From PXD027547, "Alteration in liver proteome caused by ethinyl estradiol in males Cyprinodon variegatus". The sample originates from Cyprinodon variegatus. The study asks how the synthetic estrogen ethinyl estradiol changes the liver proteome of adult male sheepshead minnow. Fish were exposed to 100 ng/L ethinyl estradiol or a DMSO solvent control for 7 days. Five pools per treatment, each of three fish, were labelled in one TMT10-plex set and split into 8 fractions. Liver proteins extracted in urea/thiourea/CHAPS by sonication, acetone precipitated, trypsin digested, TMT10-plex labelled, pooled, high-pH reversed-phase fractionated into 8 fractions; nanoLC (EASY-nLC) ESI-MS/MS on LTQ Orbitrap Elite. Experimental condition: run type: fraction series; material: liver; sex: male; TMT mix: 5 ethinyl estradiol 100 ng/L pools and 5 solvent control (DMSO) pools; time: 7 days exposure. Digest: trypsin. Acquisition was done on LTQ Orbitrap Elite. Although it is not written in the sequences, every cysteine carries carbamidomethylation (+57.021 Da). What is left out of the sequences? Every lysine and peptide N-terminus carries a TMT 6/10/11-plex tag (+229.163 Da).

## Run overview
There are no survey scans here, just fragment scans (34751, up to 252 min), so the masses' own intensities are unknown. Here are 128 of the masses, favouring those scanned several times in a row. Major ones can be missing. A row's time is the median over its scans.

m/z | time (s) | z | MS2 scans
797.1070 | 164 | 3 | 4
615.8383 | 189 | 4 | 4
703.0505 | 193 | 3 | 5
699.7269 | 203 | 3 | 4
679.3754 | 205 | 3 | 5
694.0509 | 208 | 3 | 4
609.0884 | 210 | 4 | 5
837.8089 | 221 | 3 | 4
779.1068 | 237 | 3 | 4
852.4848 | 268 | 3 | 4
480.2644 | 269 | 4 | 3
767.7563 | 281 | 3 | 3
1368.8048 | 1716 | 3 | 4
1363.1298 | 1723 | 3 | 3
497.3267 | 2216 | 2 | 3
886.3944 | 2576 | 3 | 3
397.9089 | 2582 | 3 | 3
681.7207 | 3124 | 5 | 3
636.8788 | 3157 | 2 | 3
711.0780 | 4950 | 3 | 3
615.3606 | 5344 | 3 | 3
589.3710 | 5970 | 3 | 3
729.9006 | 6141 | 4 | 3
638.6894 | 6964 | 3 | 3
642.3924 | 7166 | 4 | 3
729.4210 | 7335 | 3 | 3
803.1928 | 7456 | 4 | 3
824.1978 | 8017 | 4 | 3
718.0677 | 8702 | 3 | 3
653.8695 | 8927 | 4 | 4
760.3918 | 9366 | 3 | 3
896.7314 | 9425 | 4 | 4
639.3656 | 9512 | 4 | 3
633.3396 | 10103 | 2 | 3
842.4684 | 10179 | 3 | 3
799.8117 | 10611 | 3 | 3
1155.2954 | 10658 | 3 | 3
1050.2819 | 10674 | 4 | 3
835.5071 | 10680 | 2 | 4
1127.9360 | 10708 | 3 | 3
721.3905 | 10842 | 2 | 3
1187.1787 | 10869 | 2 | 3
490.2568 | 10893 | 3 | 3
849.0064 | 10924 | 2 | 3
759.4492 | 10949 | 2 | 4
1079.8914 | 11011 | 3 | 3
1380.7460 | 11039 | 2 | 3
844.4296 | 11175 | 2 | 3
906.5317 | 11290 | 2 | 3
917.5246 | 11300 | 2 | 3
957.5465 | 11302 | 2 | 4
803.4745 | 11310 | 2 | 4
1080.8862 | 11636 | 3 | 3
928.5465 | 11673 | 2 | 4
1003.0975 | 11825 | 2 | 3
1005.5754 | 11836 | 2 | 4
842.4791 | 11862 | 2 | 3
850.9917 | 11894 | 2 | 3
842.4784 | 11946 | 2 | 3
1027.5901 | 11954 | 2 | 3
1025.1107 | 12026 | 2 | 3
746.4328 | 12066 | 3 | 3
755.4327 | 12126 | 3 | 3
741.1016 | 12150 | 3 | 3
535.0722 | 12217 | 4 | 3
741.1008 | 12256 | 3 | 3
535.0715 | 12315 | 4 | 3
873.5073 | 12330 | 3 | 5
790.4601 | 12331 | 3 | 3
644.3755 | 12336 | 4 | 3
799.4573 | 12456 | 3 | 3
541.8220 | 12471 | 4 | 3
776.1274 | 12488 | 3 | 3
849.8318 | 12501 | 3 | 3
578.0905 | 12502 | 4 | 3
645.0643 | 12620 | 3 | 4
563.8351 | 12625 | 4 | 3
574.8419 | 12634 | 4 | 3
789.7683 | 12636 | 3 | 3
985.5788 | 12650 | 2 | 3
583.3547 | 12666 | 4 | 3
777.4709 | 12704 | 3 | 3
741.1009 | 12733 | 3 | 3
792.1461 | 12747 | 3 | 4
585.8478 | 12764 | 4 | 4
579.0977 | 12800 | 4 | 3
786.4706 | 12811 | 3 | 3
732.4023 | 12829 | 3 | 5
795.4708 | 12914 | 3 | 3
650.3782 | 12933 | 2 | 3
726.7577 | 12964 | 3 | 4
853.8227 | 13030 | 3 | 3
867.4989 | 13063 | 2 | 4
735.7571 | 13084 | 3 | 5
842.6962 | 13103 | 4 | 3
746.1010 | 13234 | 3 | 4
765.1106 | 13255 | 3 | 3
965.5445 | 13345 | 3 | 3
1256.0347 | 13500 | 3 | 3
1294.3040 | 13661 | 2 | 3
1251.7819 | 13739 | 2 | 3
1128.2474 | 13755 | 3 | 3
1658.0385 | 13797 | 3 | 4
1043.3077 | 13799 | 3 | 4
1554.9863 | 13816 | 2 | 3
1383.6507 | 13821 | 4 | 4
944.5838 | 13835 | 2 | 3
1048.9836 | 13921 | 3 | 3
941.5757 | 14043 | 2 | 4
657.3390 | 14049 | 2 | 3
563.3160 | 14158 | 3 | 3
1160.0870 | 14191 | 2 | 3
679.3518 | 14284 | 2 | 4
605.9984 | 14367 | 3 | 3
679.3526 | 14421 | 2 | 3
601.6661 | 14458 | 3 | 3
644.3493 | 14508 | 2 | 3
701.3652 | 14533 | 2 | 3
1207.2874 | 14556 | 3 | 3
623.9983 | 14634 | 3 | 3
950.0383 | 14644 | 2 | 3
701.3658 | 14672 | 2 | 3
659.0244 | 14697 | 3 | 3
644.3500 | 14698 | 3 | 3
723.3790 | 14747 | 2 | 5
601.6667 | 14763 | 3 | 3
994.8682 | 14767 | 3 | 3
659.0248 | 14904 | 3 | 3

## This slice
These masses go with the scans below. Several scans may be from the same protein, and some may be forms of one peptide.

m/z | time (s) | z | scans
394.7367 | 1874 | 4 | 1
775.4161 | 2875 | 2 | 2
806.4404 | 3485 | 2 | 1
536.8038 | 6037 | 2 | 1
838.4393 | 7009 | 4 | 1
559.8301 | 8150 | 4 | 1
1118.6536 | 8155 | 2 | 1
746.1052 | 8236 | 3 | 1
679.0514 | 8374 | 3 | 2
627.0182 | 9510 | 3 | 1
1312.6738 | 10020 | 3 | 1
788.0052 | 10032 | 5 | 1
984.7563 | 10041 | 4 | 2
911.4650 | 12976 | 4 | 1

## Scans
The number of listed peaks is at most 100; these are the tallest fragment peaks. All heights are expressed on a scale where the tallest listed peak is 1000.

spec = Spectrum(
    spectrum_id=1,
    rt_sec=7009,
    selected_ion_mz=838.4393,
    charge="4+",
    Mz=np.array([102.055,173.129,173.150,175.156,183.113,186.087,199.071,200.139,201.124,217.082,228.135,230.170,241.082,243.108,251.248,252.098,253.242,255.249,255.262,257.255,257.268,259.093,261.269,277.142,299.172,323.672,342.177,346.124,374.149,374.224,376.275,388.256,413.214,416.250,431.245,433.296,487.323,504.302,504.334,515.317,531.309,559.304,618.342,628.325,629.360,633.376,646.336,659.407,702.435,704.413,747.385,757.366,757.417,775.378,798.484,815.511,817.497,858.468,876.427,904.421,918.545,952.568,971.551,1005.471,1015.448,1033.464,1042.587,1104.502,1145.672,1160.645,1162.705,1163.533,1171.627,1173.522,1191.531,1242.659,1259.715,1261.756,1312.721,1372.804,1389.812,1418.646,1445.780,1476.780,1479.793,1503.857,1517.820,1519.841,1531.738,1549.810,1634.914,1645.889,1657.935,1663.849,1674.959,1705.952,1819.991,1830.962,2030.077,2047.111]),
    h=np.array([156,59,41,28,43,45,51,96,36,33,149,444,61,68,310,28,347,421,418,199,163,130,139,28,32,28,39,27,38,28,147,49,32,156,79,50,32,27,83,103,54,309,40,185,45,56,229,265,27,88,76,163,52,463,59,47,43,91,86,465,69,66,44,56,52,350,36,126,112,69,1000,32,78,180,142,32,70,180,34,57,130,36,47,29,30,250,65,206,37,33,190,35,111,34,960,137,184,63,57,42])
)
Plausible peptides:
  SGGQSEEEASLNLNAMNQVPLHRPWK (99%)
Peak labels:
m/z 376.275: y1
m/z 659.407: y3
m/z 815.511: y4
m/z 952.568: y5
m/z 1162.705: y7
m/z 1634.914: y11
m/z 1705.952: y12
m/z 1819.991: y13
m/z 2047.111: y15
m/z 374.224: b2
m/z 431.245: b3
m/z 559.304: b4
m/z 646.336: b5
m/z 775.378: b6
m/z 904.421: b7
m/z 1033.464: b8
m/z 1104.502: b9
m/z 1191.531: b10
m/z 1418.646: b12
m/z 1531.738: b13
m/z 798.484: y4-17
m/z 1145.672: y7-17
m/z 1372.804: y9-17
m/z 2030.077: y15-17
m/z 628.325: b5-18
m/z 757.366: b6-18
m/z 1015.448: b8-18
m/z 1173.522: b10-18
m/z 531.309: a4
m/z 618.342: a5
m/z 747.385: a6
m/z 876.427: a7
m/z 1005.471: a8
m/z 1163.533: a10
m/z 173.129: internal SL-28
m/z 183.113: internal SL-18
m/z 186.087: internal GQ
m/z 199.071: internal SE-18
m/z 200.139: internal LN-28
m/z 201.124: internal SL
m/z 217.082: internal SE
m/z 228.135: internal LN
m/z 241.082: internal EE-18
m/z 243.108: internal NQ
m/z 259.093: internal EE
m/z 299.172: internal LNA
m/z 342.177: internal NLN
m/z 346.124: internal SEE
m/z 374.149: internal MNQ
m/z 413.214: internal NLNA
m/z 504.302: internal PLHR
m/z 102.055: E immonium
m/z 230.170: whole tag

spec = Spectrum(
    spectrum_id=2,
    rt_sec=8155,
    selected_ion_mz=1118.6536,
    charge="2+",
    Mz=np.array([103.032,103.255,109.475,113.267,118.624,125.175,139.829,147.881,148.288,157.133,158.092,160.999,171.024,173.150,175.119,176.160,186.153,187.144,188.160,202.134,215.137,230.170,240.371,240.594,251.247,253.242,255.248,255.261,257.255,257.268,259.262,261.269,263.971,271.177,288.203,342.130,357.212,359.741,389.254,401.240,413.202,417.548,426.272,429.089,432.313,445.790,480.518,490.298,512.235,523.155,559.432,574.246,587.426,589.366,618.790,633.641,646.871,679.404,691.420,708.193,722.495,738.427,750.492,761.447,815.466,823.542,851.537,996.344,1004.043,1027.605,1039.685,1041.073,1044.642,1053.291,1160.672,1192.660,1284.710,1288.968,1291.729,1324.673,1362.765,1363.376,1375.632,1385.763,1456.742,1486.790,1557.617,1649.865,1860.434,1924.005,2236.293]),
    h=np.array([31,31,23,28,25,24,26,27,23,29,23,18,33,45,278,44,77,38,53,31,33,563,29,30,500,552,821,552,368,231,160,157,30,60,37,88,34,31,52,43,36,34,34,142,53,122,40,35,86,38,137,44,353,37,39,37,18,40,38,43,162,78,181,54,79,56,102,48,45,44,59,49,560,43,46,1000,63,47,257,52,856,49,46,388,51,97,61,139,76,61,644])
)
Plausible peptides:
  KYTPEDVAIATVTTLR (99%)
Peak labels:
m/z 175.119: y1
m/z 288.203: y2
m/z 389.254: y3
m/z 490.298: y4
m/z 589.366: y5
m/z 761.447: y7
m/z 1044.642: y10
m/z 1385.763: y13
m/z 1649.865: y15
m/z 587.426: b1
m/z 750.492: b2
m/z 851.537: b3
m/z 1192.660: b6
m/z 1291.729: b7
m/z 1362.765: b8
m/z 738.427: b9^2
m/z 158.092: y1-17
m/z 271.177: y2-17
m/z 1027.605: y10-17
m/z 815.466: b11-18^2
m/z 559.432: a1
m/z 722.495: a2
m/z 823.542: a3
m/z 2236.293: precursor
m/z 187.144: internal TL-28
m/z 215.137: internal TL
m/z 342.130: internal PED
m/z 357.212: internal AIAT
m/z 512.235: internal PEDVA
m/z 230.170: whole tag

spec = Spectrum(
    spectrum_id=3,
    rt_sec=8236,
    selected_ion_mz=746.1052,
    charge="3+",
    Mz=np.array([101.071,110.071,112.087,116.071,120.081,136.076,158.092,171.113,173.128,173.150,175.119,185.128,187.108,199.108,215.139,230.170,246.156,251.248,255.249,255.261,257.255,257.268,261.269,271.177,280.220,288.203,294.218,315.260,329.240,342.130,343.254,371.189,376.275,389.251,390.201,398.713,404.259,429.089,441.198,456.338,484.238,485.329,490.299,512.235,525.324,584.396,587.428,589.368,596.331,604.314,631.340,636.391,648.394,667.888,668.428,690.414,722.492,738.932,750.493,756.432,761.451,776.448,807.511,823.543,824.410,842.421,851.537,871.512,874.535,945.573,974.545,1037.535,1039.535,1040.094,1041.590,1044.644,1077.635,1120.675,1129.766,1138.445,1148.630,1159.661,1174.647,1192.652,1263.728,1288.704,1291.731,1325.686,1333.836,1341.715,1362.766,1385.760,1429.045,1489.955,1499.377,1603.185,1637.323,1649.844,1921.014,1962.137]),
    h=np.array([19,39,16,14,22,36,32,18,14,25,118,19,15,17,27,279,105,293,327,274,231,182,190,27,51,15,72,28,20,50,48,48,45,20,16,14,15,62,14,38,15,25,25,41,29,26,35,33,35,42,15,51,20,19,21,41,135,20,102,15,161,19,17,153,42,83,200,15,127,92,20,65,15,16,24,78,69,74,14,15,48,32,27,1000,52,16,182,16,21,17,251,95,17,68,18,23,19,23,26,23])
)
Same neutral mass as scan 2, at another charge. The peaks in common include that scan's y1, y2, y3, y4, y5, y7, y10 and y13.
Plausible peptides:
  KYTPEDVAIATVTTLR (99%)
Peak labels:
m/z 175.119: y1
m/z 288.203: y2
m/z 389.251: y3
m/z 490.299: y4
m/z 589.368: y5
m/z 690.414: y6
m/z 761.451: y7
m/z 874.535: y8
m/z 945.573: y9
m/z 1044.644: y10
m/z 1159.661: y11
m/z 1288.704: y12
m/z 1385.760: y13
m/z 587.428: b1
m/z 294.218: b1^2
m/z 750.493: b2
m/z 851.537: b3
m/z 1077.635: b5
m/z 1192.652: b6
m/z 1291.731: b7
m/z 1362.766: b8
m/z 158.092: y1-17
m/z 271.177: y2-17
m/z 1174.647: b6-18
m/z 722.492: a2
m/z 823.543: a3
m/z 1263.728: a7
m/z 171.113: internal VA
m/z 185.128: internal AI
m/z 199.108: internal TP
m/z 215.139: internal TL
m/z 342.130: internal PED
m/z 441.198: internal PEDV
m/z 512.235: internal PEDVA
m/z 112.087: R-17 immonium
m/z 136.076: Y immonium
m/z 230.170: whole tag

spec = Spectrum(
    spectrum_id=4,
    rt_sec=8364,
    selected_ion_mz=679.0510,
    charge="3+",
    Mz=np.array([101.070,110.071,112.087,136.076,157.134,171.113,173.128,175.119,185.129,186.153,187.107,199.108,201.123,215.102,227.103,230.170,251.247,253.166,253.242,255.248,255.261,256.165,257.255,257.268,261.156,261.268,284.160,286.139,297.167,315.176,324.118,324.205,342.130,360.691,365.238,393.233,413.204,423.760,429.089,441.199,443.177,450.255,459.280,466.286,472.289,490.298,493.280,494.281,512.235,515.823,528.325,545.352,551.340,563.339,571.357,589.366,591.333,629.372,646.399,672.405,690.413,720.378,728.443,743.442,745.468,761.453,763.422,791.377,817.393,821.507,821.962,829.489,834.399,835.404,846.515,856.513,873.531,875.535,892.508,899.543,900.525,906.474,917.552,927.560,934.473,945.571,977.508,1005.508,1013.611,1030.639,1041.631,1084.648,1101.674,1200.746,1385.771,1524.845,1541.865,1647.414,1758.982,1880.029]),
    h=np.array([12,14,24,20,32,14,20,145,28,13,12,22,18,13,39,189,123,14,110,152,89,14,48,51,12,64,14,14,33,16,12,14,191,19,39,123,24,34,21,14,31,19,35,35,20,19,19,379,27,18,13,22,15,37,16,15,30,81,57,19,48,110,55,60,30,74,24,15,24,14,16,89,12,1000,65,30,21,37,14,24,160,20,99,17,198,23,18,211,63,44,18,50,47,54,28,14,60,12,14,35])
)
Plausible peptides:
  YTPEDVAIATVTTLRR (99%)
Peak labels:
m/z 175.119: y1
m/z 545.352: y4
m/z 646.399: y5
m/z 745.468: y6
m/z 846.515: y7
m/z 423.760: y7^2
m/z 917.552: y8
m/z 459.280: y8^2
m/z 1030.639: y9
m/z 515.823: y9^2
m/z 1101.674: y10
m/z 551.340: y10^2
m/z 1200.746: y11
m/z 1541.865: y14
m/z 821.962: y15^2
m/z 393.233: b1
m/z 494.281: b2
m/z 591.333: b3
m/z 720.378: b4
m/z 835.404: b5
m/z 934.473: b6
m/z 1005.508: b7
m/z 528.325: y4-17
m/z 629.372: y5-17
m/z 728.443: y6-17
m/z 829.489: y7-17
m/z 899.543: y8-18
m/z 900.525: y8-17
m/z 1013.611: y9-17
m/z 1084.648: y10-17
m/z 1524.845: y14-17
m/z 817.393: b5-18
m/z 365.238: a1
m/z 466.286: a2
m/z 563.339: a3
m/z 906.474: a6
m/z 977.508: a7
m/z 157.134: internal AI-28
m/z 171.113: internal VA
m/z 173.128: internal TV-28
m/z 185.129: internal AI
m/z 187.107: internal DV-28
m/z 199.108: internal TP
m/z 201.123: internal TV
m/z 215.102: internal DV
m/z 227.103: internal PE
m/z 256.165: internal AIA
m/z 286.139: internal DVA
m/z 324.118: internal PED-18
m/z 342.130: internal PED
m/z 441.199: internal PEDV
m/z 443.177: internal TPED
m/z 472.289: internal TTLR
m/z 512.235: internal PEDVA
m/z 112.087: R-17 immonium
m/z 136.076: Y immonium
m/z 230.170: whole tag

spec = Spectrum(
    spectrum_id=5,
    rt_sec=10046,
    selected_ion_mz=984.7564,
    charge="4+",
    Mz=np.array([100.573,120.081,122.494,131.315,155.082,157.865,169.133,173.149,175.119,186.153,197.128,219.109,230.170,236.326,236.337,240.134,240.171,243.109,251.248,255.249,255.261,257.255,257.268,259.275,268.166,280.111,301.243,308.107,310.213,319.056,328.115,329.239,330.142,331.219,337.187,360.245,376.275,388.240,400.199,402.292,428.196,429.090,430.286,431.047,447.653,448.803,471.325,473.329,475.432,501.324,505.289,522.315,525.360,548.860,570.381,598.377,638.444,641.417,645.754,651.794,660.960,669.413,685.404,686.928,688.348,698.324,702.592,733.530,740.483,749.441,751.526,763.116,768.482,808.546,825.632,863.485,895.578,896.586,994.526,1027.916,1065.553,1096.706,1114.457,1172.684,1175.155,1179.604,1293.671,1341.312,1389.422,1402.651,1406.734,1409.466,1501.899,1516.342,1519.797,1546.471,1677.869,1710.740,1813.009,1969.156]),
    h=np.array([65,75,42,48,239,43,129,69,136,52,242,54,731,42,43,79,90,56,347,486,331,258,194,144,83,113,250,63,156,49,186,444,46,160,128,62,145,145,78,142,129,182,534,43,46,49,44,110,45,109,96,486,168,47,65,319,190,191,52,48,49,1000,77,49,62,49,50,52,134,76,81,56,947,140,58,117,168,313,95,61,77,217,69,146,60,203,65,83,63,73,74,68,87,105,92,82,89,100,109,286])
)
Plausible peptides:
  TVPAAVPGICFLSGGQSEEEASLNLNAMNQVPLHR (90%)
Peak labels:
m/z 175.119: y1
m/z 522.315: y4
m/z 749.441: y6
m/z 863.485: y7
m/z 994.526: y8
m/z 1065.553: y9
m/z 1179.604: y10
m/z 1406.734: y12
m/z 331.219: b1
m/z 430.286: b2
m/z 598.377: b4
m/z 669.413: b5
m/z 768.482: b6
m/z 505.289: y4-17
m/z 402.292: a2
m/z 570.381: a4
m/z 641.417: a5
m/z 740.483: a6
m/z 240.134: internal PAA
m/z 243.109: internal GGQ
m/z 268.166: internal VPA
m/z 310.213: internal VPL
m/z 330.142: internal SGGQ
m/z 428.196: internal PGIC
m/z 688.348: internal PGICFL
m/z 120.081: F immonium
m/z 230.170: whole tag

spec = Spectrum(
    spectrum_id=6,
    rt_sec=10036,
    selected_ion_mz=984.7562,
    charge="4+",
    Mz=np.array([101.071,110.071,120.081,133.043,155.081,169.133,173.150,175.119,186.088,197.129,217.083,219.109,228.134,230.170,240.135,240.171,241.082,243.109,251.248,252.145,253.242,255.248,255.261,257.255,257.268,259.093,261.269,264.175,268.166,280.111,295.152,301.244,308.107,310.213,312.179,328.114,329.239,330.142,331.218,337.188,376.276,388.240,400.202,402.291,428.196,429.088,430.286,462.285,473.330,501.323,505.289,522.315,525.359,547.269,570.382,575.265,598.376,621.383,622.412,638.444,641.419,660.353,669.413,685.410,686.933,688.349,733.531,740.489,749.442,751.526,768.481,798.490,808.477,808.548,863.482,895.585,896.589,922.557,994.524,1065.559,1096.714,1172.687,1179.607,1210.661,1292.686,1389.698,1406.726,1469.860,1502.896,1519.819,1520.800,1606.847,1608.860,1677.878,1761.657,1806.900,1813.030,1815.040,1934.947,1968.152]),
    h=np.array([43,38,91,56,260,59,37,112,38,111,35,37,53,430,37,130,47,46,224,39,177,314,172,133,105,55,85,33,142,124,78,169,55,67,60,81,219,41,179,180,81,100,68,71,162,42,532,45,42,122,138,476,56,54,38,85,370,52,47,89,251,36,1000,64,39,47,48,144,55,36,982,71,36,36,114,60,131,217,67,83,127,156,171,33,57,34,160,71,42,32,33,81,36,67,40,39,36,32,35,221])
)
The same precursor as scan 5 and at about the same time. The peaks in common include scan 5's y1, y4, y6, y7, y8, y9, y10 and y12.
Plausible peptides:
  TVPAAVPGICFLSGGQSEEEASLNLNAMNQVPLHR (99%)
Peak labels:
m/z 175.119: y1
m/z 312.179: y2
m/z 522.315: y4
m/z 621.383: y5
m/z 749.442: y6
m/z 863.482: y7
m/z 994.524: y8
m/z 1065.559: y9
m/z 1179.607: y10
m/z 1292.686: y11
m/z 1406.726: y12
m/z 1519.819: y13
m/z 1606.847: y14
m/z 1677.878: y15
m/z 331.218: b1
m/z 430.286: b2
m/z 598.376: b4
m/z 669.413: b5
m/z 768.481: b6
m/z 922.557: b8
m/z 295.152: y2-17
m/z 505.289: y4-17
m/z 1389.698: y12-17
m/z 402.291: a2
m/z 570.382: a4
m/z 641.419: a5
m/z 740.489: a6
m/z 155.081: internal PG
m/z 169.133: internal VP-28
m/z 186.088: internal GQ
m/z 197.129: internal VP
m/z 217.083: internal SE
m/z 228.134: internal LN
m/z 240.135: internal PAA
m/z 241.082: internal EE-18
m/z 243.109: internal NQ
m/z 259.093: internal EE
m/z 268.166: internal VPA
m/z 280.111: internal CF-28
m/z 308.107: internal CF
m/z 310.213: internal VPL
m/z 330.142: internal SGGQ
m/z 428.196: internal PGIC
m/z 575.265: internal PGICF
m/z 688.349: internal PGICFL
m/z 101.071: Q immonium
m/z 110.071: H immonium
m/z 120.081: F immonium
m/z 133.043: C(cam) immonium
m/z 230.170: whole tag

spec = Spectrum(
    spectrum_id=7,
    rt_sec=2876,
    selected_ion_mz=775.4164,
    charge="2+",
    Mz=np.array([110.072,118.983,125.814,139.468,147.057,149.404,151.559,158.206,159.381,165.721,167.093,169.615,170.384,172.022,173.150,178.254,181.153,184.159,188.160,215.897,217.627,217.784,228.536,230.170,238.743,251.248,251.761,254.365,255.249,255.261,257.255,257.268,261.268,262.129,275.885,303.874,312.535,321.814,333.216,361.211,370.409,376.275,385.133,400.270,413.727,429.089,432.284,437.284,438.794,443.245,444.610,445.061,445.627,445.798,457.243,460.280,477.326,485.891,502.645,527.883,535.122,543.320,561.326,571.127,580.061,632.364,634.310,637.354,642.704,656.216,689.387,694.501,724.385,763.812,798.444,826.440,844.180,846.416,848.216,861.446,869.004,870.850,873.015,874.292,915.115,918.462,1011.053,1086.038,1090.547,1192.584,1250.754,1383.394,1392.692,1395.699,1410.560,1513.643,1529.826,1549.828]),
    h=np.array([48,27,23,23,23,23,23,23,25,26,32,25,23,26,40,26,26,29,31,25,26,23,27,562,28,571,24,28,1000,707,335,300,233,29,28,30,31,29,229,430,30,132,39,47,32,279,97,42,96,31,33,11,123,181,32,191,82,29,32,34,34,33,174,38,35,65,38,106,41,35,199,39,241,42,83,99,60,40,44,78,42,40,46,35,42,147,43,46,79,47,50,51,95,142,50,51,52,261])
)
Plausible peptides:
  MVTAGHSCTK (99%)
Peak labels:
m/z 376.275: y1
m/z 477.326: y2
m/z 637.354: y3
m/z 724.385: y4
m/z 861.446: y5
m/z 918.462: y6
m/z 1090.547: y8
m/z 361.211: b1
m/z 460.280: b2
m/z 561.326: b3
m/z 632.364: b4
m/z 689.387: b5
m/z 826.440: b6
m/z 413.727: b6^2
m/z 457.243: b7^2
m/z 543.320: b3-18
m/z 333.216: a1
m/z 432.284: a2
m/z 798.444: a6
m/z 1549.828: precursor
m/z 110.072: H immonium
m/z 230.170: whole tag

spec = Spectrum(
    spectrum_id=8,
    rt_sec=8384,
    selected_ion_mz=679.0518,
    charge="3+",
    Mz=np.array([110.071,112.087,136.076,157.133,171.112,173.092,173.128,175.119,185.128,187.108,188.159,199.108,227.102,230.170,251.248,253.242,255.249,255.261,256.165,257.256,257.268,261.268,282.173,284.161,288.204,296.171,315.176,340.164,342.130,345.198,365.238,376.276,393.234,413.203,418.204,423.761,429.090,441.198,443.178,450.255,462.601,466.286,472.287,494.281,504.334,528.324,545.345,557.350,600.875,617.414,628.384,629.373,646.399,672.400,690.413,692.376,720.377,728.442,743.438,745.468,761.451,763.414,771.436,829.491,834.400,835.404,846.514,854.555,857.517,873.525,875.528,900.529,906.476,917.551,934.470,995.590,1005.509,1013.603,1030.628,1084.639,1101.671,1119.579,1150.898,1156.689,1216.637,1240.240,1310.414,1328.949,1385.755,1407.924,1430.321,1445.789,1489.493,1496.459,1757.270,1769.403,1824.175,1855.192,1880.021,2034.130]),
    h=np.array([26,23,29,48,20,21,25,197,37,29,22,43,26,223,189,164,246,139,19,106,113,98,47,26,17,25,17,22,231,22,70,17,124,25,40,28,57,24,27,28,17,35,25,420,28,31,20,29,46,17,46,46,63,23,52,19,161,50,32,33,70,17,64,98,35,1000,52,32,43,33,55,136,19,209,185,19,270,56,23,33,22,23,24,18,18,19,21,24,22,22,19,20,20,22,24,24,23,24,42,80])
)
The same precursor as scan 4 and at about the same time. Recurring here: that scan's y1, y5, y6, y7, y7^2, y8, y9 and y10.
Plausible peptides:
  YTPEDVAIATVTTLRR (99%)
Peak labels:
m/z 175.119: y1
m/z 646.399: y5
m/z 745.468: y6
m/z 846.514: y7
m/z 423.761: y7^2
m/z 917.551: y8
m/z 1030.628: y9
m/z 1101.671: y10
m/z 600.875: y11^2
m/z 771.436: y14^2
m/z 393.234: b1
m/z 494.281: b2
m/z 720.377: b4
m/z 835.404: b5
m/z 934.470: b6
m/z 1005.509: b7
m/z 528.324: y4-17
m/z 628.384: y5-18
m/z 629.373: y5-17
m/z 728.442: y6-17
m/z 829.491: y7-17
m/z 900.529: y8-17
m/z 1013.603: y9-17
m/z 1084.639: y10-17
m/z 365.238: a1
m/z 466.286: a2
m/z 692.376: a4
m/z 906.476: a6
m/z 157.133: internal AI-28
m/z 171.112: internal VA
m/z 173.092: internal AT
m/z 185.128: internal AI
m/z 199.108: internal TP
m/z 227.102: internal PE
m/z 256.165: internal AIA
m/z 342.130: internal PED
m/z 441.198: internal PEDV
m/z 443.178: internal TPED
m/z 472.287: internal TTLR
m/z 112.087: R-17 immonium
m/z 136.076: Y immonium
m/z 230.170: whole tag

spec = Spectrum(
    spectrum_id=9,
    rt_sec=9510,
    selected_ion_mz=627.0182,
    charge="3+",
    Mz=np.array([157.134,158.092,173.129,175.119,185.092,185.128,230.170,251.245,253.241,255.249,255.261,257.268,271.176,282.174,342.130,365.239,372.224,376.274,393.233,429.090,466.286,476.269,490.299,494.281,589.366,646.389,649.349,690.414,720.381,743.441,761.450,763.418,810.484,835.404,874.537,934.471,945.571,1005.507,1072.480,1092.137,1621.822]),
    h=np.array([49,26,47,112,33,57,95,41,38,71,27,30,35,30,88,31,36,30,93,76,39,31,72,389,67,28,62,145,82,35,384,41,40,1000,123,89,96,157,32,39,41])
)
Compared with scan 4, the neutral mass is about 156.10 Da lighter. Recurring here: that scan's b1, b2, b4, b5, b6, b7 and y1. Shifted by that mass: that scan's y5 to 490.299 (y4 here), y6 to 589.366 (y5 here), y7 to 690.414 (y6 here), y8 to 761.450 (y7 here), y9 to 874.537 (y8 here).
Plausible peptides:
  YTPEDVAIATVTTLR (99%)
Peak labels:
m/z 175.119: y1
m/z 490.299: y4
m/z 589.366: y5
m/z 690.414: y6
m/z 761.450: y7
m/z 874.537: y8
m/z 945.571: y9
m/z 393.233: b1
m/z 494.281: b2
m/z 720.381: b4
m/z 835.404: b5
m/z 934.471: b6
m/z 1005.507: b7
m/z 158.092: y1-17
m/z 271.176: y2-17
m/z 372.224: y3-17
m/z 743.441: y7-18
m/z 476.269: b2-18
m/z 365.239: a1
m/z 466.286: a2
m/z 157.134: internal AI-28
m/z 185.128: internal AI
m/z 342.130: internal PED
m/z 230.170: whole tag

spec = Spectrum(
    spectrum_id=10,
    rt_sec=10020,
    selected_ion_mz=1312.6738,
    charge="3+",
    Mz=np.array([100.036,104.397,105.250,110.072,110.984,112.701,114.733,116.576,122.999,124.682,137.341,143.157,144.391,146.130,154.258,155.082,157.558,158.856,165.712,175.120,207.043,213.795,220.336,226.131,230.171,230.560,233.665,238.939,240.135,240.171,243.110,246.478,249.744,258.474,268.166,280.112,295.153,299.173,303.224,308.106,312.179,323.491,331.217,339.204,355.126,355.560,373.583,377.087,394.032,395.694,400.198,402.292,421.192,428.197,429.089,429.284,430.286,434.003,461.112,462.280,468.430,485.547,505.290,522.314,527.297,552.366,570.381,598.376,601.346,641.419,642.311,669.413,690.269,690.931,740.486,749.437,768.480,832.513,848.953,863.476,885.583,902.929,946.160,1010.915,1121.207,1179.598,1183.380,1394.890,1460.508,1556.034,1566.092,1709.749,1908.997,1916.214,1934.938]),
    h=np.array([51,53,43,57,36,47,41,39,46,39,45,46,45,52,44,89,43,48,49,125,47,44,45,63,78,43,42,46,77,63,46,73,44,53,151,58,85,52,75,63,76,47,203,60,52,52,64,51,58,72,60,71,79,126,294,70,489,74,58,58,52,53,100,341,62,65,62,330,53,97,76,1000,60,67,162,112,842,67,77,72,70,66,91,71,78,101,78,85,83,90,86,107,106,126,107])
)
The same neutral mass as scan 5, at another charge and at about the same time. Shared peaks include that scan's b4, b5, b6, y1, y4, y6, y7 and y10.
Plausible peptides:
  TVPAAVPGICFLSGGQSEEEASLNLNAMNQVPLHR (90%)
Peak labels:
m/z 175.120: y1
m/z 312.179: y2
m/z 522.314: y4
m/z 749.437: y6
m/z 863.476: y7
m/z 1179.598: y10
m/z 331.217: b1
m/z 430.286: b2
m/z 598.376: b4
m/z 669.413: b5
m/z 768.480: b6
m/z 295.153: y2-17
m/z 505.290: y4-17
m/z 303.224: a1
m/z 402.292: a2
m/z 570.381: a4
m/z 641.419: a5
m/z 740.486: a6
m/z 155.082: internal PG
m/z 240.135: internal PAA
m/z 243.110: internal NQ
m/z 268.166: internal VPA
m/z 280.112: internal CF-28
m/z 299.173: internal LNA
m/z 308.106: internal CF
m/z 339.204: internal VPAA
m/z 421.192: internal ICF
m/z 428.197: internal PGIC
m/z 110.072: H immonium
m/z 230.171: whole tag

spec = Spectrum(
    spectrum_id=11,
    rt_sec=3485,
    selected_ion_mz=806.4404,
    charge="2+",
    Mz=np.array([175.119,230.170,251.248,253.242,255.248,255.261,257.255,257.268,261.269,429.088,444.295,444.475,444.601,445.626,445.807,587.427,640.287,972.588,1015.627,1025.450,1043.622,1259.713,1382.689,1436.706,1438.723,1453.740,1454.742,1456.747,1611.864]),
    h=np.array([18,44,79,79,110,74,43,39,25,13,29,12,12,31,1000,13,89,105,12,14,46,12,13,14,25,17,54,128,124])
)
Plausible peptides:
  KAAQDAFCSR (90%)
Peak labels:
m/z 175.119: y1
m/z 640.287: y5
m/z 1025.450: y9
m/z 587.427: b1
m/z 972.588: b5
m/z 1043.622: b6
m/z 1015.627: a6
m/z 1611.864: precursor
m/z 230.170: whole tag

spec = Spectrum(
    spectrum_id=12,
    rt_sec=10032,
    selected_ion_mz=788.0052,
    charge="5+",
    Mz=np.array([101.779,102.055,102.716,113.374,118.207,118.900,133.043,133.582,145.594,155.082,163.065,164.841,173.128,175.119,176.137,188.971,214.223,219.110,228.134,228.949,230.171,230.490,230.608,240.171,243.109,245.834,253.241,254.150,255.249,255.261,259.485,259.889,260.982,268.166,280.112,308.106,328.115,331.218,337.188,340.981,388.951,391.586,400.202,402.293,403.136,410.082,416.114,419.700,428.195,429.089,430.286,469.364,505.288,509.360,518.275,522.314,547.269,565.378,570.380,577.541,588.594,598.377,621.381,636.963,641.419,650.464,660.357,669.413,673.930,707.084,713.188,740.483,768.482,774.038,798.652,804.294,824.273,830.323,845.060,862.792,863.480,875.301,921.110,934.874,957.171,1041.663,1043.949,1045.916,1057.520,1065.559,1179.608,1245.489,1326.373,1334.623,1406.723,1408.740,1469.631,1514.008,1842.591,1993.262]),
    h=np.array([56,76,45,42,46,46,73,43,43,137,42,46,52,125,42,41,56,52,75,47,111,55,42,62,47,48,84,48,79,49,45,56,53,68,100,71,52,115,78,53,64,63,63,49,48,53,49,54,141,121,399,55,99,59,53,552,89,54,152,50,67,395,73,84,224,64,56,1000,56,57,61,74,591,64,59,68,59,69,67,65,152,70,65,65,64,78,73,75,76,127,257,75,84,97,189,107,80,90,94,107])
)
Same neutral mass as scan 6, in a different charge state and at about the same time. The peaks in common include scan 6's b6, y1, y4, y5, y7, y9, y10 and y12.
Plausible peptides:
  TVPAAVPGICFLSGGQSEEEASLNLNAMNQVPLHR (90%)
Peak labels:
m/z 175.119: y1
m/z 522.314: y4
m/z 621.381: y5
m/z 863.480: y7
m/z 1065.559: y9
m/z 1179.608: y10
m/z 1406.723: y12
m/z 331.218: b1
m/z 430.286: b2
m/z 598.377: b4
m/z 669.413: b5
m/z 768.482: b6
m/z 505.288: y4-17
m/z 402.293: a2
m/z 570.380: a4
m/z 641.419: a5
m/z 740.483: a6
m/z 155.082: internal PG
m/z 228.134: internal LN
m/z 243.109: internal NQ
m/z 254.150: internal VPG
m/z 268.166: internal VPA
m/z 280.112: internal CF-28
m/z 308.106: internal CF
m/z 428.195: internal PGIC
m/z 102.055: E immonium
m/z 133.043: C(cam) immonium
m/z 230.171: whole tag

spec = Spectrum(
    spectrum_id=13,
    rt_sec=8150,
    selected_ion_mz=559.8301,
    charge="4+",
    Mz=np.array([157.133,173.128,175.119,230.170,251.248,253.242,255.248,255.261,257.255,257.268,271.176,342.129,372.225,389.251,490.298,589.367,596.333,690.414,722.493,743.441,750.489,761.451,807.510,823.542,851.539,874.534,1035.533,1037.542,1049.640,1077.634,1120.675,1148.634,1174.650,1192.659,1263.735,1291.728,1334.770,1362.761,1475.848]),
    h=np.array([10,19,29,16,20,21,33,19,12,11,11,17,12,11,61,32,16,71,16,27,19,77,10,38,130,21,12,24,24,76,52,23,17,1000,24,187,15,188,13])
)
Same neutral mass as scan 2, in a different charge state and at about the same time. Recurring here: scan 2's b6, b7, b8, y1, y3, y4, y5 and y7.
Plausible peptides:
  KYTPEDVAIATVTTLR (99%)
Peak labels:
m/z 175.119: y1
m/z 389.251: y3
m/z 490.298: y4
m/z 589.367: y5
m/z 690.414: y6
m/z 761.451: y7
m/z 874.534: y8
m/z 750.489: b2
m/z 851.539: b3
m/z 1077.634: b5
m/z 1192.659: b6
m/z 1291.728: b7
m/z 1362.761: b8
m/z 1475.848: b9
m/z 271.176: y2-17
m/z 372.225: y3-17
m/z 743.441: y7-18
m/z 1174.650: b6-18
m/z 722.493: a2
m/z 823.542: a3
m/z 1049.640: a5
m/z 1263.735: a7
m/z 1334.770: a8
m/z 342.129: internal PED
m/z 230.170: whole tag

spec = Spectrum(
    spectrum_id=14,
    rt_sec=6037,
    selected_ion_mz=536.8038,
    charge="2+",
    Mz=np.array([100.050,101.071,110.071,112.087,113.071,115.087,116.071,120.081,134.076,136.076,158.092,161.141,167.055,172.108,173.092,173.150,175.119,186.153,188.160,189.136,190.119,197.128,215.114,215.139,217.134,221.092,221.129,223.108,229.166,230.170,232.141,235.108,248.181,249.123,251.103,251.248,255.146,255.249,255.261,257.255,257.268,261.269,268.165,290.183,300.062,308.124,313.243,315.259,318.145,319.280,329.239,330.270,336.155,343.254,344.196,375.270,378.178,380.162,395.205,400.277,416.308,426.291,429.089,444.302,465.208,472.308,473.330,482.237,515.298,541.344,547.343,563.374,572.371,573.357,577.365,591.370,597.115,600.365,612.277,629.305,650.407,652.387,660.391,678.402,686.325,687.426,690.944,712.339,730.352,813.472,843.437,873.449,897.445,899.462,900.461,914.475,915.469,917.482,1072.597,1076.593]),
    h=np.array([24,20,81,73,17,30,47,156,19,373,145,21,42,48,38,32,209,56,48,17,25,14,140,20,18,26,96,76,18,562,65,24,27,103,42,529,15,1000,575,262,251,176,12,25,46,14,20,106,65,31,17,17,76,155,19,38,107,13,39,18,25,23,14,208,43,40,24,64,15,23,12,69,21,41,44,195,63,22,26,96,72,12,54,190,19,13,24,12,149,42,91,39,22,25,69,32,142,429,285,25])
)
Plausible peptides:
  LTFSYGR (99%)
Peak labels:
m/z 175.119: y1
m/z 232.141: y2
m/z 395.205: y3
m/z 482.237: y4
m/z 629.305: y5
m/z 730.352: y6
m/z 343.254: b1
m/z 444.302: b2
m/z 591.370: b3
m/z 678.402: b4
m/z 158.092: y1-17
m/z 215.114: y2-17
m/z 378.178: y3-17
m/z 465.208: y4-17
m/z 612.277: y5-17
m/z 712.339: y6-18
m/z 426.291: b2-18
m/z 573.357: b3-18
m/z 660.391: b4-18
m/z 315.259: a1
m/z 416.308: a2
m/z 563.374: a3
m/z 650.407: a4
m/z 1072.597: precursor
m/z 308.124: internal SYG
m/z 318.145: internal TFS-18
m/z 336.155: internal TFS
m/z 112.087: R-17 immonium
m/z 120.081: F immonium
m/z 136.076: Y immonium
m/z 230.170: whole tag

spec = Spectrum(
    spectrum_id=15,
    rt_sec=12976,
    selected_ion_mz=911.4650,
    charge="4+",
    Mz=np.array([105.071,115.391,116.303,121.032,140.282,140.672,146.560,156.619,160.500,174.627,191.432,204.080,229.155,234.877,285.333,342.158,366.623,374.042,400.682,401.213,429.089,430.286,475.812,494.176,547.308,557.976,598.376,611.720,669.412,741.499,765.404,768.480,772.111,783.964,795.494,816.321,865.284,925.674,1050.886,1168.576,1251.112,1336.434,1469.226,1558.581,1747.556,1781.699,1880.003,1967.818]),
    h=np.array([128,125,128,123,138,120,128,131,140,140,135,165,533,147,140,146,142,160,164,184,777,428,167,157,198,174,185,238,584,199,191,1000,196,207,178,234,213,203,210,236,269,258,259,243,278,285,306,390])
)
Compared with scan 12, the neutral mass is about 293.16 Da lighter. The peaks in common include scan 12's b2, b4, b5 and b6. Moved by the same mass: scan 12's y4 to 229.155 (y2 here).
Plausible peptides:
  TVPAAVPGICFLSGGQSEEEASLNLNAMNQVPL (60%)
Peak labels:
m/z 229.155: y2
m/z 430.286: b2
m/z 598.376: b4
m/z 669.412: b5
m/z 768.480: b6

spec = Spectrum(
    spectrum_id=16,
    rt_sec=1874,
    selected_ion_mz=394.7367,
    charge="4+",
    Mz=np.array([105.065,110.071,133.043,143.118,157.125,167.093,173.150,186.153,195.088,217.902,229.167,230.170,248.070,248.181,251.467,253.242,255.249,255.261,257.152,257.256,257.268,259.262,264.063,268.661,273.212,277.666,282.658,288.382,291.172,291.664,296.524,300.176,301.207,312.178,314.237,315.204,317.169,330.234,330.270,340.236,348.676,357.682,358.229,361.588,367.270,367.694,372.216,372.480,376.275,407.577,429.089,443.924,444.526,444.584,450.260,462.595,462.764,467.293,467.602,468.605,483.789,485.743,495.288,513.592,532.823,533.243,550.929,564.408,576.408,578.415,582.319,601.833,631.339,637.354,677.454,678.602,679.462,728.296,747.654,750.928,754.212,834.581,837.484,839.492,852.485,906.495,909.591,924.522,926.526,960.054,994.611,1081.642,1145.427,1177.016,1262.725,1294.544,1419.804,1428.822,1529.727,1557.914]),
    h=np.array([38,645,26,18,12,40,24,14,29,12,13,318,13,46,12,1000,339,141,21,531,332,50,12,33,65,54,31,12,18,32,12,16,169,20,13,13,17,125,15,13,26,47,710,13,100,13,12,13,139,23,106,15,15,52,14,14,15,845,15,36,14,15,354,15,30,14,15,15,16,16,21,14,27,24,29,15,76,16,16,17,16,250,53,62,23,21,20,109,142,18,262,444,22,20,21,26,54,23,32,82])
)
Plausible peptides:
  AGHSCTKK (99%)
Peak labels:
m/z 376.275: y1
m/z 367.270: y2^2
m/z 834.581: y3
m/z 994.611: y4
m/z 1081.642: y5
m/z 301.207: b1
m/z 358.229: b2
m/z 495.288: b3
m/z 582.319: b4
m/z 291.664: b4^2
m/z 282.658: b4-18^2
m/z 273.212: a1
m/z 330.234: a2
m/z 467.293: a3
m/z 167.093: internal GH-28
m/z 195.088: internal GH
m/z 248.070: internal SC
m/z 110.071: H immonium
m/z 133.043: C(cam) immonium
m/z 230.170: whole tag

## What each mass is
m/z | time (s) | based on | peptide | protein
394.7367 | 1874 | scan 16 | AGHSCTKK | Fructose-bisphosphate aldolase (A0A3Q2GRH8)
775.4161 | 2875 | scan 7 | MVTAGHSCTK | Fructose-bisphosphate aldolase (A0A3Q2GRH8)
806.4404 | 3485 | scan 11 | KAAQDAFCSR | Fructose-bisphosphate aldolase (A0A3Q2GRH8)
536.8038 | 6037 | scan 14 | LTFSYGR | Fructose-bisphosphate aldolase (A0A3Q2GRH8)
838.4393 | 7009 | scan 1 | SGGQSEEEASLNLNAMNQVPLHRPWK | Fructose-bisphosphate aldolase (A0A3Q2GRH8)
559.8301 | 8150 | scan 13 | KYTPEDVAIATVTTLR | Fructose-bisphosphate aldolase (A0A3Q2GRH8)
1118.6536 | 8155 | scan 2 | KYTPEDVAIATVTTLR | Fructose-bisphosphate aldolase (A0A3Q2GRH8)
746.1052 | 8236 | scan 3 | KYTPEDVAIATVTTLR | Fructose-bisphosphate aldolase (A0A3Q2GRH8)
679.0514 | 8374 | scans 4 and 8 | YTPEDVAIATVTTLRR | Fructose-bisphosphate aldolase (A0A3Q2GRH8)
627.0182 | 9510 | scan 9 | YTPEDVAIATVTTLR | Fructose-bisphosphate aldolase (A0A3Q2GRH8)
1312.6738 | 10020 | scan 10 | TVPAAVPGICFLSGGQSEEEASLNLNAMNQVPLHR | Fructose-bisphosphate aldolase (A0A3Q2GRH8)
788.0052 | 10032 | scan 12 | TVPAAVPGICFLSGGQSEEEASLNLNAMNQVPLHR | Fructose-bisphosphate aldolase (A0A3Q2GRH8)
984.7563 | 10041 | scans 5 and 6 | TVPAAVPGICFLSGGQSEEEASLNLNAMNQVPLHR | Fructose-bisphosphate aldolase (A0A3Q2GRH8)
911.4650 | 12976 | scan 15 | TVPAAVPGICFLSGGQSEEEASLNLNAMNQVPL (uncertain) | Fructose-bisphosphate aldolase (A0A3Q2GRH8), if the peptide is right

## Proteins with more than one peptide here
- Scans 1, 2, 3, 4, 5, 6, 7, 8, 9, 10, 11, 12, 13, 14 and 16: 9 peptides of Fructose-bisphosphate aldolase (A0A3Q2GRH8). These scans cover residues 233-304 and 322-331 of its 364 residues. Scan 15 may belong here too.